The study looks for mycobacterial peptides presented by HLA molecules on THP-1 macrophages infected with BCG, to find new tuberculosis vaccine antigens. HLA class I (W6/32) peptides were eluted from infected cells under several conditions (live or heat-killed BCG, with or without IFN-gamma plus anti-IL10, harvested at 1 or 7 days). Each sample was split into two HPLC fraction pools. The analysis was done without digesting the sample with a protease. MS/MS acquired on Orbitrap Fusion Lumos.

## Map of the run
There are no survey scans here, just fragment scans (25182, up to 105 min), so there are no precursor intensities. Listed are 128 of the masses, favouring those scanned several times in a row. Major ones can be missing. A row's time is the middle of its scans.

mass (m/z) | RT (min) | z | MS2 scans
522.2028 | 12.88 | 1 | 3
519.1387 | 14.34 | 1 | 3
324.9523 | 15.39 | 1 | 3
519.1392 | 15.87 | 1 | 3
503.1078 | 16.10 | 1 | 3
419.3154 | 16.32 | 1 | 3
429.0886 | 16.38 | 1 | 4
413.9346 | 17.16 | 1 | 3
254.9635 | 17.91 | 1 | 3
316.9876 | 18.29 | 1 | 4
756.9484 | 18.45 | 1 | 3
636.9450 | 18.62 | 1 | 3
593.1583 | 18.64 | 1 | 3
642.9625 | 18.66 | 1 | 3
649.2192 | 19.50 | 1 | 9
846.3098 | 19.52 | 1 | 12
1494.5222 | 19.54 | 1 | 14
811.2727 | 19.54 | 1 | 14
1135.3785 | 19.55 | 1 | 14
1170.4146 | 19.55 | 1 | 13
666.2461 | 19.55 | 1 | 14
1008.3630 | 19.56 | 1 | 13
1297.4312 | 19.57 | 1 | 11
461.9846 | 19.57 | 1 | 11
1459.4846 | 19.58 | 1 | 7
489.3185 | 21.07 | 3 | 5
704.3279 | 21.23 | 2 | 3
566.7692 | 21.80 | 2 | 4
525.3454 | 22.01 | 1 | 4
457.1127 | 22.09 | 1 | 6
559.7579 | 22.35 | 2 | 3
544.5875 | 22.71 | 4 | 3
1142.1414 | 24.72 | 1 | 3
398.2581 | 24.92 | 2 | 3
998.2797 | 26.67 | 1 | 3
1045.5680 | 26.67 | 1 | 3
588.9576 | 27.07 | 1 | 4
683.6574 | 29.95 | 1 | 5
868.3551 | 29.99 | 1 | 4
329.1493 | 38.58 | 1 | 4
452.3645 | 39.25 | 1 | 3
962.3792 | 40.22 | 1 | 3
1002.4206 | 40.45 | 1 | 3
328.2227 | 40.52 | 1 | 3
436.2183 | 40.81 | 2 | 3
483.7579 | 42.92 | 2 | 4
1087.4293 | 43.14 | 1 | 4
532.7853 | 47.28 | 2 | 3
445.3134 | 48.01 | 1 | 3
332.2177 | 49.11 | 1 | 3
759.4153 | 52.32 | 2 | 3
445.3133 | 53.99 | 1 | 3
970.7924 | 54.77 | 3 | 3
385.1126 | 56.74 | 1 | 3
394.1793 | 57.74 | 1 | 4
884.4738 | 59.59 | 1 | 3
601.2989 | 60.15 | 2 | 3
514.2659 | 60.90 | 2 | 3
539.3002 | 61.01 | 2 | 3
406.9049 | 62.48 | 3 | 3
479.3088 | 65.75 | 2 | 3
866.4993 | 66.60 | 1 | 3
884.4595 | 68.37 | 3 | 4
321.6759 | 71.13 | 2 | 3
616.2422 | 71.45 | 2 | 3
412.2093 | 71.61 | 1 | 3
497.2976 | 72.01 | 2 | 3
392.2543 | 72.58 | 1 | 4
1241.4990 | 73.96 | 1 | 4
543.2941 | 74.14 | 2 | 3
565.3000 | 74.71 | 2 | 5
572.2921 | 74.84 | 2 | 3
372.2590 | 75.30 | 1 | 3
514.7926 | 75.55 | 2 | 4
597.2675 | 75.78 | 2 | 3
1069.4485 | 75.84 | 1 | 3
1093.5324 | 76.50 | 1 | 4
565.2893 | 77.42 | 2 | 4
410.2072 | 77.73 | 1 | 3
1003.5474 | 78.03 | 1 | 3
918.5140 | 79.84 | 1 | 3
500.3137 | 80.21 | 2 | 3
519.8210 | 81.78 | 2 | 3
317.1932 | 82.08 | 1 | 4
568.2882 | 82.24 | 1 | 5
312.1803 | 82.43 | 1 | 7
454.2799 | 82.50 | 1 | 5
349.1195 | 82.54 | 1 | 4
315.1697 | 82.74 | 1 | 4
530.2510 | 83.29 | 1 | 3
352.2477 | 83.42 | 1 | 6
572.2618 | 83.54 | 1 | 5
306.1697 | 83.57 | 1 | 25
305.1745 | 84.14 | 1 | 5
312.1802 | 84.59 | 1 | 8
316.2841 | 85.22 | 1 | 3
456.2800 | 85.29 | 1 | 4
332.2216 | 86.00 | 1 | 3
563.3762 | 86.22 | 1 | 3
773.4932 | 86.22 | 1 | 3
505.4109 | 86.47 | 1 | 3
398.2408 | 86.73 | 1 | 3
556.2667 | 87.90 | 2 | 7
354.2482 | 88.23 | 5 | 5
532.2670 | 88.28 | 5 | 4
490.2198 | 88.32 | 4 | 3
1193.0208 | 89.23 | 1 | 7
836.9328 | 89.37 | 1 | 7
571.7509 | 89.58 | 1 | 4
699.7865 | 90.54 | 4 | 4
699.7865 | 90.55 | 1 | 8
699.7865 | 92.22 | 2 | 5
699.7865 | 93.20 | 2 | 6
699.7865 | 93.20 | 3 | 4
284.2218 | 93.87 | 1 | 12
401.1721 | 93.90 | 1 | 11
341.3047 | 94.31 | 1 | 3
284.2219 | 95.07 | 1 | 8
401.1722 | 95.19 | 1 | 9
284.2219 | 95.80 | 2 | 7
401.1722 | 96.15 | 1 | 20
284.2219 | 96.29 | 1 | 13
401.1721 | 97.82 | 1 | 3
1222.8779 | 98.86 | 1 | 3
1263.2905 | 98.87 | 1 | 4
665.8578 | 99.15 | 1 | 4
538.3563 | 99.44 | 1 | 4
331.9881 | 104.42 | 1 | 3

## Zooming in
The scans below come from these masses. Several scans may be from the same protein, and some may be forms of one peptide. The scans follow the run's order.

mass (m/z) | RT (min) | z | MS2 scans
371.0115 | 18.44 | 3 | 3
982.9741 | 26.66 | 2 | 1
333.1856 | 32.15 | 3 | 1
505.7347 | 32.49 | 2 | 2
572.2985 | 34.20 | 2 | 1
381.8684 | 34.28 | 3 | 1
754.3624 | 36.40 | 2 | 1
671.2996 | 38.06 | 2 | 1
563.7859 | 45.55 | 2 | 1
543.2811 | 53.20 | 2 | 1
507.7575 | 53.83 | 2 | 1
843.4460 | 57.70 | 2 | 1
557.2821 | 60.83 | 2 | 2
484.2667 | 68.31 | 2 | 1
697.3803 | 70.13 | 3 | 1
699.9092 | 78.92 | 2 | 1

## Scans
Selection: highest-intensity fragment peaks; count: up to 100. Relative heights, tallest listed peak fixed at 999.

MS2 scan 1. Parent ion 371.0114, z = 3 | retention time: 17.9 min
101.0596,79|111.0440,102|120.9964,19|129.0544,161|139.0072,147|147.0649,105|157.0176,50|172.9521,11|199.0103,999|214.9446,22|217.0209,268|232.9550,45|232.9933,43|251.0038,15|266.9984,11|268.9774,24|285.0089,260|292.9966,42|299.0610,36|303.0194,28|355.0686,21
Candidates: no peptide assigned

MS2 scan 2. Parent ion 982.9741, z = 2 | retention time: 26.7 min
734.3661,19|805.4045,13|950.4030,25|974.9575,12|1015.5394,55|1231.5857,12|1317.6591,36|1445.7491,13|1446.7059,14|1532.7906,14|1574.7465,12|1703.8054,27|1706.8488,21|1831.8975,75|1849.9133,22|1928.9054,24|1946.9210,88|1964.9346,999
Candidates: {"(ac)-SESSSKSSQPLASKQEKD": 0.99}
What each peak is: y6 at 734.3661; y7 at 805.4045; b9 at 950.4030; y9 at 1015.5394; b12 at 1231.5857; y12 at 1317.6591; y13 at 1445.7491; b14 at 1446.7059; y14 at 1532.7906; b15 at 1574.7465; b16 at 1703.8054; y16 at 1706.8488; b17 at 1831.8975; precursor at 1964.9346

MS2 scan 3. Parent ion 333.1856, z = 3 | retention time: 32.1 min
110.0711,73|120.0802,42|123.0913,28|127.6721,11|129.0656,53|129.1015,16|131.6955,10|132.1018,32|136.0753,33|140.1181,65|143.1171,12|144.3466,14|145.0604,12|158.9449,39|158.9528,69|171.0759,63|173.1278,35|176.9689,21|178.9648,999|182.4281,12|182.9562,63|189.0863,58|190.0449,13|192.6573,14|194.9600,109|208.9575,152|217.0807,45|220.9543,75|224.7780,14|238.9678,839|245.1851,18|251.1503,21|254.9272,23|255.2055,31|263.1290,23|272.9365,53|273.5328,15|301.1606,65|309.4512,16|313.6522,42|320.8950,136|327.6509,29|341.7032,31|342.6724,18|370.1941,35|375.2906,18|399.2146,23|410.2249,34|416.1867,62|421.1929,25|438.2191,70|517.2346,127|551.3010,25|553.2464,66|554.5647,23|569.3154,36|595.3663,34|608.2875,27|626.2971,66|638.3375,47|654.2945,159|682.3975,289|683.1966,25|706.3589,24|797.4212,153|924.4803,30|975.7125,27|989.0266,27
Candidates: {"VTDSGRHIL": 0.90}
What each peak is: Imm-H at 110.0711; y1 at 132.1018; a2 at 173.1278; y2 at 245.1851; y6^2 at 341.7032; y7^2 at 399.2146; y5 at 595.3663; y6 at 682.3975; y7 at 797.4212

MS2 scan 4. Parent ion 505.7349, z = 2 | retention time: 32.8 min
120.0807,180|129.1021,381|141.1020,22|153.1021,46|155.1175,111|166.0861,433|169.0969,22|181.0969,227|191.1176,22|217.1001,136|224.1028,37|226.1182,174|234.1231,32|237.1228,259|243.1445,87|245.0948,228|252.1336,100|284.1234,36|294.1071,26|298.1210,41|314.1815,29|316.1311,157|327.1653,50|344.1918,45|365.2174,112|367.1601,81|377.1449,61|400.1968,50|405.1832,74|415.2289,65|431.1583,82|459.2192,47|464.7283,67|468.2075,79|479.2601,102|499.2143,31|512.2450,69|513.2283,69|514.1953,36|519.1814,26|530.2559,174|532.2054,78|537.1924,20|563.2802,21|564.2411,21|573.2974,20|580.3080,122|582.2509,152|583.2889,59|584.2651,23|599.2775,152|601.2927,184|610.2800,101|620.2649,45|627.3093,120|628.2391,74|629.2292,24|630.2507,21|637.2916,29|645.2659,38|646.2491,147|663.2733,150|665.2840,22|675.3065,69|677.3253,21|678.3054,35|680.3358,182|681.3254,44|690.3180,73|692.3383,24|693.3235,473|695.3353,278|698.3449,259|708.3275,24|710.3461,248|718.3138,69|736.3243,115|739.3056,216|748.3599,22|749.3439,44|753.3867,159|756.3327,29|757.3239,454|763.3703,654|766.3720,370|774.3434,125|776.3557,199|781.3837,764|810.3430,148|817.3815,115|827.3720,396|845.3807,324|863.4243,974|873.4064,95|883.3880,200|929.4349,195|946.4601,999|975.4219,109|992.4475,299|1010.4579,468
Candidates: {"M(ox)PADTNKAF": 0.99}
What each peak is: Imm-F at 120.0807; y1 at 166.0861; b2-64 at 181.0969; a2 at 217.1001; y2 at 237.1228; b2 at 245.0948; b3-64 at 252.1336; internal PAD at 284.1234; b3-18 at 298.1210; internal NKA at 314.1815; b3 at 316.1311; internal TNK at 344.1918; y3 at 365.2174; b4-64 at 367.1601; internal TNKA at 415.2289; b4 at 431.1583; internal DTNK at 459.2192; b5-64 at 468.2075; y4 at 479.2601; internal PADTN at 499.2143; b5-18 at 514.1953; b5 at 532.2054; y5-17 at 563.2802; y5 at 580.3080; b6-64 at 582.2509; internal PADTNK at 627.3093; b6-18 at 628.2391; b6 at 646.2491; y6-18 at 677.3253; y6-17 at 678.3054; y6 at 695.3353; b7-64 at 710.3461; y7-18 at 748.3599; y7-17 at 749.3439; b7-18 at 756.3327; b7-17 at 757.3239; y7 at 766.3720; b7 at 774.3434; b8-64 at 781.3837; a8 at 817.3815; b8-18 at 827.3720; b8 at 845.3807; y8 at 863.4243; precursor at 1010.4579

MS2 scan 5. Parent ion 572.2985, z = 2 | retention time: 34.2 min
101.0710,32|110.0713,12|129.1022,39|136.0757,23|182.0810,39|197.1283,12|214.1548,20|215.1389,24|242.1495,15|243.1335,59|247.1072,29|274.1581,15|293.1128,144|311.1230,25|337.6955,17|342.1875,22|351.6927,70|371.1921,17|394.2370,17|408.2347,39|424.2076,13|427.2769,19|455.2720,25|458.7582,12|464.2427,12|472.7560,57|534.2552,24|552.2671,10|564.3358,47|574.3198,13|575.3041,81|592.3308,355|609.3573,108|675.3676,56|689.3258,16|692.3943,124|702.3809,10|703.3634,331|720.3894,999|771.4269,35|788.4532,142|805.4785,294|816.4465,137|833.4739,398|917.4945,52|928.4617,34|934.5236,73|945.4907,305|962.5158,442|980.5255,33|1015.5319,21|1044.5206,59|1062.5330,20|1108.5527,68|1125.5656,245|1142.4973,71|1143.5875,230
Candidates: {"QGRIHQIEY": 0.99}
What each peak is: a1 at 101.0710; Imm-H at 110.0713; Imm-Y at 136.0757; y1 at 182.0810; internal QI-28 at 214.1548; internal IE-28 at 215.1389; internal QI at 242.1495; internal IE at 243.1335; y2-18 at 293.1128; y2 at 311.1230; b3 at 342.1875; b6-18^2 at 351.6927; internal QIE at 371.1921; b7-18^2 at 408.2347; y3 at 424.2076; a4 at 427.2769; b4 at 455.2720; b8-18^2 at 472.7560; y4-18 at 534.2552; y4 at 552.2671; a5 at 564.3358; b5-18 at 574.3198; b5-17 at 575.3041; b5 at 592.3308; y5 at 689.3258; a6 at 692.3943; b6-18 at 702.3809; b6-17 at 703.3634; b6 at 720.3894; a7 at 805.4785; b7-17 at 816.4465; b7 at 833.4739; a8 at 934.5236; b8-17 at 945.4907; b8 at 962.5158; y8 at 1015.5319; precursor at 1143.5875

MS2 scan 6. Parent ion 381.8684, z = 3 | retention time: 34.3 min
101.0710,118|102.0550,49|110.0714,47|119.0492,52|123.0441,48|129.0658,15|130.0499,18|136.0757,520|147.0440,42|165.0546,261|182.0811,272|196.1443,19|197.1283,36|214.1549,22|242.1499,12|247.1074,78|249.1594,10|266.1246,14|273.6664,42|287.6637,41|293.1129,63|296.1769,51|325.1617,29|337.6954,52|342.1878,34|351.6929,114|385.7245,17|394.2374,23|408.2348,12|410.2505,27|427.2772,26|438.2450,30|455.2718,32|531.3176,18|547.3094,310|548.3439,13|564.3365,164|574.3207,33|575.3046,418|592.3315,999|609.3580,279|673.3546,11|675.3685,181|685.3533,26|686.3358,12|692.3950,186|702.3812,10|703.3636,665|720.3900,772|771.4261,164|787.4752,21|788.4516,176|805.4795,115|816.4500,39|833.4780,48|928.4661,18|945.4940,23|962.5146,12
Same neutral mass as scan 5, at another charge and at about the same time. The peaks in common include that scan's b3, b4, b5, b6, b7, b8 and y1.
Candidates: {"QGRIHQIEY": 0.99}
What each peak is: a1 at 101.0710; Imm-E at 102.0550; Imm-H at 110.0714; Imm-Y at 136.0757; y1 at 182.0811; internal QI-28 at 214.1549; internal QI at 242.1499; internal HQ at 266.1246; b5-18^2 at 287.6637; y2-18 at 293.1129; b3-17 at 325.1617; b3 at 342.1878; b6-18^2 at 351.6929; b7-18^2 at 408.2348; a4 at 427.2772; b4-17 at 438.2450; b4 at 455.2718; a5 at 564.3365; b5-18 at 574.3207; b5-17 at 575.3046; b5 at 592.3315; a6 at 692.3950; b6-18 at 702.3812; b6-17 at 703.3636; b6 at 720.3900; a7 at 805.4795; b7-17 at 816.4500; b7 at 833.4780; b8-17 at 945.4940; b8 at 962.5146

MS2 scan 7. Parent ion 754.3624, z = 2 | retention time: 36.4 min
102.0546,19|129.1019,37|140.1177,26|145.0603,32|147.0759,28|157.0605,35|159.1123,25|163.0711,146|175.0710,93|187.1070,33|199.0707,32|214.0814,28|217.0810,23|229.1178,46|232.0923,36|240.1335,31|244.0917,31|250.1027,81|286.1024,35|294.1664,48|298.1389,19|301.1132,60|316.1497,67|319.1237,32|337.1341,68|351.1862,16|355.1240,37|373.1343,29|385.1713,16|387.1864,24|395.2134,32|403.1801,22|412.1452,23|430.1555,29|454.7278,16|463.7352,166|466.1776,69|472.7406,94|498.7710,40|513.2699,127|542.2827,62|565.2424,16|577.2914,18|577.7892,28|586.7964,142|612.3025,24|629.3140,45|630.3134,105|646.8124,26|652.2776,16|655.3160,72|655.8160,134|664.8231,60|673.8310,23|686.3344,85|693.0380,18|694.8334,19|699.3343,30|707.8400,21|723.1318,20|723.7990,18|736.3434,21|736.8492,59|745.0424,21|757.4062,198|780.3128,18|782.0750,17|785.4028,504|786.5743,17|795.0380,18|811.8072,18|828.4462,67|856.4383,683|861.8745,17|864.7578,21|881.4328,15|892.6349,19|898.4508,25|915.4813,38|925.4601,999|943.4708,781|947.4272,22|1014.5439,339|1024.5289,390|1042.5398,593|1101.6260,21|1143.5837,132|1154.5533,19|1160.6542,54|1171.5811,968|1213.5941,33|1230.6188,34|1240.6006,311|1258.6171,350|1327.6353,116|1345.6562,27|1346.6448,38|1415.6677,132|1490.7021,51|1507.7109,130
Candidates: {"RHTFSGVASVESSSG": 0.99}
What each peak is: Imm-E at 102.0546; y2-18 at 145.0603; internal SS-28 at 147.0759; internal SS-18 at 157.0605; internal SV-28 at 159.1123; y2 at 163.0711; internal SS at 175.0710; internal SV at 187.1070; internal ES-18 at 199.0707; internal ES at 217.0810; internal VE at 229.1178; y3-18 at 232.0923; y3 at 250.1027; b2 at 294.1664; internal SVE-18 at 298.1389; internal SVE at 316.1497; y4-18 at 319.1237; y4 at 337.1341; internal ASVE at 387.1864; b3 at 395.2134; internal SVES at 403.1801; y5 at 466.1776; b4 at 542.2827; y6 at 565.2424; b11-18^2 at 577.2914; b5 at 629.3140; y7 at 652.2776; b6 at 686.3344; b14-18^2 at 707.8400; a7 at 757.4062; b7 at 785.4028; a8 at 828.4462; b8 at 856.4383; a9 at 915.4813; b9-18 at 925.4601; b9 at 943.4708; a10 at 1014.5439; b10-18 at 1024.5289; b10 at 1042.5398; a11 at 1143.5837; b11-17 at 1154.5533; b11 at 1171.5811; a12 at 1230.6188; b12-18 at 1240.6006; b12 at 1258.6171; b13-18 at 1327.6353; b13 at 1345.6562; precursor at 1507.7109

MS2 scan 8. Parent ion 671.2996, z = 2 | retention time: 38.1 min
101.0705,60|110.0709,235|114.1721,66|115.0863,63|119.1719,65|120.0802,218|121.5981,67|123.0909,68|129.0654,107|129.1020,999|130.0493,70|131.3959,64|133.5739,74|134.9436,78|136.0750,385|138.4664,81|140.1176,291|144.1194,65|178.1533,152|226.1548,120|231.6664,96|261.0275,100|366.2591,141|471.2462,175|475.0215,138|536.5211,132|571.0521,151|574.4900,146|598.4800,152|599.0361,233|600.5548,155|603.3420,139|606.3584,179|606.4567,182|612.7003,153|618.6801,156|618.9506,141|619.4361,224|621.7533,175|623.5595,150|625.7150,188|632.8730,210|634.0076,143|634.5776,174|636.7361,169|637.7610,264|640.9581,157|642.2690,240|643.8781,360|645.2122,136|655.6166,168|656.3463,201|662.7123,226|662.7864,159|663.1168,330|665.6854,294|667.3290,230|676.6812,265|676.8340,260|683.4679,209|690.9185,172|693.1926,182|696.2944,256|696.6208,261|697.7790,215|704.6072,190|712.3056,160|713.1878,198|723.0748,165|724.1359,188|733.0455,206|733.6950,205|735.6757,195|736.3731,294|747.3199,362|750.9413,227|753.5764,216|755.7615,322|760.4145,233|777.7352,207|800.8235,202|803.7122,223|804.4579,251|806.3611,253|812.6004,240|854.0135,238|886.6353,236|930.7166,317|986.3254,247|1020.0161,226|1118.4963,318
Candidates: no reliable match

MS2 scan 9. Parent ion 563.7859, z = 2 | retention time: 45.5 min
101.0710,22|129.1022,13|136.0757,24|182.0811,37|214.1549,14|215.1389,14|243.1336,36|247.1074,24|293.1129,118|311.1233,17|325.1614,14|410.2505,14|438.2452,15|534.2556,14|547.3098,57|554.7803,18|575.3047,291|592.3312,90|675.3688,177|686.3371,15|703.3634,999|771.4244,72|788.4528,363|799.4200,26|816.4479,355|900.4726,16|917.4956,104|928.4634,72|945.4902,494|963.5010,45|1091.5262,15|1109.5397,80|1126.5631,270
Against scan 5, the neutral mass is about 17.03 Da lighter. The peaks in common include that scan's y1 and y2. Shifted by that mass: that scan's b3 to 325.1614, b4 to 438.2452, b5 to 575.3047, b6 to 703.3634, b7 to 816.4479.
Candidates: {"(pyro)-QGRIHQIEY": 0.99}
What each peak is: Imm-Q at 101.0710; Imm-Y at 136.0757; y1 at 182.0811; internal IE-28 at 215.1389; internal IE at 243.1336; y2-18 at 293.1129; y2 at 311.1233; b3 at 325.1614; a4 at 410.2505; b4 at 438.2452; y4-18 at 534.2556; a5 at 547.3098; precursor-18^2 at 554.7803; b5 at 575.3047; a6 at 675.3688; b6-17 at 686.3371; b6 at 703.3634; a7 at 788.4528; b7-17 at 799.4200; b7 at 816.4479; a8 at 917.4956; b8-17 at 928.4634; b8 at 945.4902; precursor at 1126.5631

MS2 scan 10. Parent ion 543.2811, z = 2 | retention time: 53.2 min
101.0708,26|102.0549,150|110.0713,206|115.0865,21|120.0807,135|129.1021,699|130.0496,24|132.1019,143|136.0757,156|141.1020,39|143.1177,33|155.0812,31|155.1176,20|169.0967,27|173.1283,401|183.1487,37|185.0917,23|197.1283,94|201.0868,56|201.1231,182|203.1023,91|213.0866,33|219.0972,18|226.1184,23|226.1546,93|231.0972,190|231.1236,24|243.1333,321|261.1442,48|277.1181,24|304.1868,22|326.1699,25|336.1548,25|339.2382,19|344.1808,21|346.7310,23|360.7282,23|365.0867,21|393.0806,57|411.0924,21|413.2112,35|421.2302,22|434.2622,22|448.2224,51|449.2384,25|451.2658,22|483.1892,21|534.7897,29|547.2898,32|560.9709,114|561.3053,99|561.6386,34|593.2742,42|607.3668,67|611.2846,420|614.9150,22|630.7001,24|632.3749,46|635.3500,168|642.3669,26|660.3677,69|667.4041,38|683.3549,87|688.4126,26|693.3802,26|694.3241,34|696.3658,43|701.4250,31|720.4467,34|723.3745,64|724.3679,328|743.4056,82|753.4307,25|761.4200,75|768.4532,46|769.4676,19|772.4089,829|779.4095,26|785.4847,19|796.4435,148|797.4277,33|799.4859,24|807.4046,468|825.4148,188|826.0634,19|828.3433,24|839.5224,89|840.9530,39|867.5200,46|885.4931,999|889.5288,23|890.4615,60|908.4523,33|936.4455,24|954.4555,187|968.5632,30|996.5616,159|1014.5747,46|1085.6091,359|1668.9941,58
Candidates: {"KM(ox)TAYITEL": 0.99}
What each peak is: Imm-E at 102.0549; y1 at 132.1019; Imm-Y at 136.0757; y2-18 at 243.1333; y2 at 261.1442; internal TAY at 336.1548; y3-18 at 344.1808; b7^2 at 413.2112; b4 at 448.2224; internal TAYI at 449.2384; internal M(ox)TAY at 483.1892; b5-64 at 547.2898; b5-18 at 593.2742; b5 at 611.2846; b6-64 at 660.3677; b6 at 724.3679; b7-64 at 761.4200; b7-18 at 807.4046; b7 at 825.4148; b8-64 at 890.4615; b8-18 at 936.4455; b8 at 954.4555

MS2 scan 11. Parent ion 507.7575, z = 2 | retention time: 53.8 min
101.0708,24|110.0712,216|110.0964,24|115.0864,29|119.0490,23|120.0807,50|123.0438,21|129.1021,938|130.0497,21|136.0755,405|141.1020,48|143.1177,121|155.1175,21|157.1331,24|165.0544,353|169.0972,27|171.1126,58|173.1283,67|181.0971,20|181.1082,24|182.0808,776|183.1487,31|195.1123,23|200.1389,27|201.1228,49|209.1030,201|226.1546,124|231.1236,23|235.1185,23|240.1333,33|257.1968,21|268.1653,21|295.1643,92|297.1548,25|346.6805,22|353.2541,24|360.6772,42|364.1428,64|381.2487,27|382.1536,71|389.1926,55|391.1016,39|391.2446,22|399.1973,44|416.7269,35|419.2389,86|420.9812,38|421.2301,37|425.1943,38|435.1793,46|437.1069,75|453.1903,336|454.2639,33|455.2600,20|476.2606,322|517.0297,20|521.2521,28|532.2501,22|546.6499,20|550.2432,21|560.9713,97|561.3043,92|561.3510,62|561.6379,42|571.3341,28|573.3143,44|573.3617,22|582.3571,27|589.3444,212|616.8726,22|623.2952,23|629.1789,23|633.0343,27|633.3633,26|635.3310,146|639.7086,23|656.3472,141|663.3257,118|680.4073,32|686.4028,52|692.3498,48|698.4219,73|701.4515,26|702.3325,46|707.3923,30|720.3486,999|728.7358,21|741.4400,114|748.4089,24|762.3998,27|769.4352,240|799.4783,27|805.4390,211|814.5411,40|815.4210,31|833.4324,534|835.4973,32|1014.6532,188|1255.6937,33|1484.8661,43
Candidates: {"M(ox)PHAPIGLY": 0.99}
What each peak is: Imm-H at 110.0712; Imm-Y at 136.0755; b2-64 at 181.0971; y1 at 182.0808; internal PIG at 268.1653; y2 at 295.1643; b7^2 at 360.6772; b3-18 at 364.1428; internal PIGL at 381.2487; b3 at 382.1536; b4-64 at 389.1926; internal HAPI at 419.2389; a4 at 425.1943; b4-18 at 435.1793; b4 at 453.1903; b5 at 550.2432; internal PHAPIG at 573.3143; y6 at 633.3633; a6 at 635.3310; b7-64 at 656.3472; b6 at 663.3257; a7 at 692.3498; b7-18 at 702.3325; b7 at 720.3486; b8-64 at 769.4352; a8 at 805.4390; b8-18 at 815.4210; b8 at 833.4324

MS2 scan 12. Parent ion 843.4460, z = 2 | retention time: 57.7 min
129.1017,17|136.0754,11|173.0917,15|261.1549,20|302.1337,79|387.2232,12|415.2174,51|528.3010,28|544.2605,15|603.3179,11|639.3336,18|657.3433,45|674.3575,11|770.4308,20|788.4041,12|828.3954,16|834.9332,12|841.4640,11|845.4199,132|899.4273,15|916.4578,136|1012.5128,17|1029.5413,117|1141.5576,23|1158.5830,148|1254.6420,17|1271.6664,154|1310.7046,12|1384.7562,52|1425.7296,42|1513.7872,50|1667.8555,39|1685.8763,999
Candidates: {"TAEILELAGNAARDNK": 0.99}
What each peak is: y1-18 at 129.1017; b2 at 173.0917; y2 at 261.1549; b3 at 302.1337; a4 at 387.2232; b4 at 415.2174; b5 at 528.3010; y5 at 603.3179; b6-18 at 639.3336; b6 at 657.3433; y6 at 674.3575; b7 at 770.4308; y7 at 788.4041; y8-17 at 828.3954; precursor-17^2 at 834.9332; b8 at 841.4640; y8 at 845.4199; y9-17 at 899.4273; y9 at 916.4578; y10 at 1029.5413; y11-17 at 1141.5576; y11 at 1158.5830; y12-17 at 1254.6420; y12 at 1271.6664; b13 at 1310.7046; y13 at 1384.7562; b14 at 1425.7296; y14 at 1513.7872; precursor at 1685.8763

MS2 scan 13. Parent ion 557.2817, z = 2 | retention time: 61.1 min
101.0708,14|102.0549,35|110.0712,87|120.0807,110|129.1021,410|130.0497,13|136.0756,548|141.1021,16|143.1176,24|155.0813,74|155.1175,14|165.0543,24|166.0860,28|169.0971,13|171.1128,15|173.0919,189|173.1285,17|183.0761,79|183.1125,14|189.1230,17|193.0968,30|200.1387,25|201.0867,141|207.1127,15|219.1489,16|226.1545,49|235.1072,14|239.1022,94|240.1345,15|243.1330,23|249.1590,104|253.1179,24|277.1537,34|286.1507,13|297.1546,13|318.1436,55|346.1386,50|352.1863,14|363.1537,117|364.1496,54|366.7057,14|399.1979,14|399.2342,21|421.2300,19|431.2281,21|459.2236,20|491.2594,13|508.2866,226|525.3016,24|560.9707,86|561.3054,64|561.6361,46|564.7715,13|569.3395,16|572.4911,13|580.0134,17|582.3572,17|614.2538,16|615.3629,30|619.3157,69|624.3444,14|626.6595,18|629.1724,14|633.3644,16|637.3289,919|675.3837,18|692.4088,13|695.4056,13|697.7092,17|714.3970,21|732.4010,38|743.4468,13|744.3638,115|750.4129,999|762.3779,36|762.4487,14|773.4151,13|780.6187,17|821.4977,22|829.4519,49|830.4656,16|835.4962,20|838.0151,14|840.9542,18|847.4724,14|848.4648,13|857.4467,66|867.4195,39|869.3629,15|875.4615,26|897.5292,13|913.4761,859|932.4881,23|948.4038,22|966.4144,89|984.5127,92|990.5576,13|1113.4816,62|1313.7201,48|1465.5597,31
Candidates: {"EAYLERIGY": 0.99}
What each peak is: a1 at 102.0549; Imm-Y at 136.0756; internal IG-28 at 143.1176; internal IG at 171.1128; a2 at 173.0919; b2-18 at 183.0761; b2 at 201.0867; internal AY-28 at 207.1127; internal AY at 235.1072; y2 at 239.1022; internal LE at 243.1330; internal YL-28 at 249.1590; internal YL at 277.1537; internal ER at 286.1507; b3-18 at 346.1386; y3 at 352.1863; b3 at 364.1496; y6-18^2 at 366.7057; internal LER at 399.2342; b4-18 at 459.2236; y4-17 at 491.2594; y4 at 508.2866; y5-18 at 619.3157; y5 at 637.3289; y6-18 at 732.4010; b6-18 at 744.3638; y6 at 750.4129; b6 at 762.3779; b7-18 at 857.4467; b7 at 875.4615; y7 at 913.4761; b8 at 932.4881; y8 at 984.5127

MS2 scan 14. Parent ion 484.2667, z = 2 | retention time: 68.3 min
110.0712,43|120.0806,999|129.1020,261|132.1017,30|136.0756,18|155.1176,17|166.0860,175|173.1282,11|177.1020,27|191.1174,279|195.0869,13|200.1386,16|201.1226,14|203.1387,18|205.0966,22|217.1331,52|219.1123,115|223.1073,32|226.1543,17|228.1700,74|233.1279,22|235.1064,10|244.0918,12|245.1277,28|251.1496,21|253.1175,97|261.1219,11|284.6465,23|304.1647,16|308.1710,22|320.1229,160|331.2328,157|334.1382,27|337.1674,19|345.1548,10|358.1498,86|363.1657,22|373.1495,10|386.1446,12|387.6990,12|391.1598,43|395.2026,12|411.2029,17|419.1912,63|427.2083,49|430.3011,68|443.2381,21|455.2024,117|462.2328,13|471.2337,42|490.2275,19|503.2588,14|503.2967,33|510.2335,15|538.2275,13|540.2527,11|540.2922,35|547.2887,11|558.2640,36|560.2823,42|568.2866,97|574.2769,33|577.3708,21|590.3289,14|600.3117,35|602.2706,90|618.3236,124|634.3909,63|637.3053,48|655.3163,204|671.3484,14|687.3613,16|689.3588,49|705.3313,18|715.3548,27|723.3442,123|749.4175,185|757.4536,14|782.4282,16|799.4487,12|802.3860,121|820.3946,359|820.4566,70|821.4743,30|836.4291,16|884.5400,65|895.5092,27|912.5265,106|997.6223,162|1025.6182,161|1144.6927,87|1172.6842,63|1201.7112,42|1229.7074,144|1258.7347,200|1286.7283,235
Candidates: {"FADGFVKAL": 0.99}
What each peak is: Imm-F at 120.0806; y1 at 132.1017; a2 at 191.1174; y2 at 203.1387; b2 at 219.1123; internal ADG at 244.0918; internal GFV at 304.1647; internal DGF at 320.1229; y3 at 331.2328; b3 at 334.1382; a4 at 363.1657; b4-18 at 373.1495; b4 at 391.1598; internal DGFV at 419.1912; y4 at 430.3011; a5 at 510.2335; b5 at 538.2275; y5 at 577.3708; y6 at 634.3909; y7 at 749.4175; y8 at 820.4566; b8 at 836.4291

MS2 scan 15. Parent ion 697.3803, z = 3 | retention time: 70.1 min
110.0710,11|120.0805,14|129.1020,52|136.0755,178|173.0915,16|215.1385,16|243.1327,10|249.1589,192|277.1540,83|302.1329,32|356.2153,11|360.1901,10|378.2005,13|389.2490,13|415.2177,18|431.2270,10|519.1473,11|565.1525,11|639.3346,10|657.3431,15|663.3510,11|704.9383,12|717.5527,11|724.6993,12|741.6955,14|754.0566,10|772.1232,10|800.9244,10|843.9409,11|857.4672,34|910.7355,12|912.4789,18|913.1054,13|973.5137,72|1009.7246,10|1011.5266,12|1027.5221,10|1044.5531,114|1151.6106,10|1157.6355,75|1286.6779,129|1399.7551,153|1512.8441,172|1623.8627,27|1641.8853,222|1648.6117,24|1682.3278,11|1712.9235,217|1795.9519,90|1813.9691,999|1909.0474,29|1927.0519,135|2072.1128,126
Candidates: {"YLTAEILELAGNAARDNKK": 0.99}
What each peak is: y1-18 at 129.1020; Imm-Y at 136.0755; internal TA at 173.0915; internal LT at 215.1385; internal EI at 243.1327; a2 at 249.1589; b2 at 277.1540; internal TAE at 302.1329; internal EIL at 356.2153; b3-18 at 360.1901; b3 at 378.2005; y3 at 389.2490; internal LTAE at 415.2177; b4-18 at 431.2270; y9 at 973.5137; y10-17 at 1027.5221; y10 at 1044.5531; y11 at 1157.6355; y12 at 1286.6779; y13 at 1399.7551; y14 at 1512.8441; y15-18 at 1623.8627; y15 at 1641.8853; y16 at 1712.9235; y17-18 at 1795.9519; y17 at 1813.9691; y18-18 at 1909.0474; y18 at 1927.0519

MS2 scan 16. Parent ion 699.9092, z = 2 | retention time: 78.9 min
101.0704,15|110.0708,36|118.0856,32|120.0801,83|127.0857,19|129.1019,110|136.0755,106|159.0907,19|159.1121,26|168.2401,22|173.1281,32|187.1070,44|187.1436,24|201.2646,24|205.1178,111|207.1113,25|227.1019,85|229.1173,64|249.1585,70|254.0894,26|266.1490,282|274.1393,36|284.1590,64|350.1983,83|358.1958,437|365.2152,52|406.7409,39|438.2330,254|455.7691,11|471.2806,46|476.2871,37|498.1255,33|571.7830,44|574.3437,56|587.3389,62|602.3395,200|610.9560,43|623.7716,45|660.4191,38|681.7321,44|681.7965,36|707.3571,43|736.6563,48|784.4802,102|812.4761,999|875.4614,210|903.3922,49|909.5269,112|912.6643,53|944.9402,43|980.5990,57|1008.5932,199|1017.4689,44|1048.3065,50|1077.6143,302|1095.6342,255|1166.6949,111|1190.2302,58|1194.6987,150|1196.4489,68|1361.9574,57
Candidates: {"RAQFVPLPVSVSV": 0.99}
What each peak is: Imm-Q at 101.0704; y1 at 118.0856; Imm-F at 120.0801; y2-18 at 187.1070; y2 at 205.1178; internal PVS-18 at 266.1490; internal SVS at 274.1393; internal PVS at 284.1590; b6^2 at 350.1983; b7^2 at 406.7409; a5 at 574.3437; y6 at 587.3389; b5 at 602.3395; a7 at 784.4802; b7 at 812.4761; b8 at 909.5269; a9 at 980.5990; b9 at 1008.5932; b10-18 at 1077.6143; b10 at 1095.6342; a11 at 1166.6949; b11 at 1194.6987

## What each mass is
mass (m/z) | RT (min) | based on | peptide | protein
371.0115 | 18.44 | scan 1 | no label | -
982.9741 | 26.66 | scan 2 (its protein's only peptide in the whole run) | (ac)-SESSSKSSQPLASKQEKD | HMGA1 (rests on one peptide)
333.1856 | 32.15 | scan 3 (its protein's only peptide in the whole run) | VTDSGRHIL | SDE2 (rests on one peptide)
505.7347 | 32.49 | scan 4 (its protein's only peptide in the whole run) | M(ox)PADTNKAF | EMC3 (rests on one peptide)
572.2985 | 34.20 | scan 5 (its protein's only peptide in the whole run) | QGRIHQIEY | PSMA1 (rests on one peptide)
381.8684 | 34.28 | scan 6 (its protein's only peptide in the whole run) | QGRIHQIEY | PSMA1 (rests on one peptide)
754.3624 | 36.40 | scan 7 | RHTFSGVASVESSSG | AHSG of Bos taurus, a contaminant
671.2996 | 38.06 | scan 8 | no label | -
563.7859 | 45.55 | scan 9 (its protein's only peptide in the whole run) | (pyro)-QGRIHQIEY | PSMA1 (rests on one peptide)
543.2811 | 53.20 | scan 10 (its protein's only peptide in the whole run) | KM(ox)TAYITEL | ARNT (rests on one peptide)
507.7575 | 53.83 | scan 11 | M(ox)PHAPIGLY | DUSP14
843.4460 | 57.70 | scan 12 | TAEILELAGNAARDNK | H2AC7 (or a close relative)
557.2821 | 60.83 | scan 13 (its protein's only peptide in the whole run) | EAYLERIGY | NAT1 (rests on one peptide)
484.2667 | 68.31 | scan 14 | FADGFVKAL | JUNB
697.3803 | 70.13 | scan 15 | YLTAEILELAGNAARDNKK | H2AC7 (or a close relative)
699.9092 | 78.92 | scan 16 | RAQFVPLPVSVSV | AHSG of Bos taurus, a contaminant

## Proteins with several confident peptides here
- Scans 7 and 16: 2 peptides of Alpha-2-HS-glycoprotein (AHSG, P12763, Bos taurus), a common contaminant. These scans cover residues 187-199 and 312-326 of its 359 residues.
- Scans 12 and 15: 2 peptides of Histone H2A type 1-D (H2AC7, P20671, Homo sapiens). These scans cover residues 58-76 of its 130 residues. Each could also come from a close relative.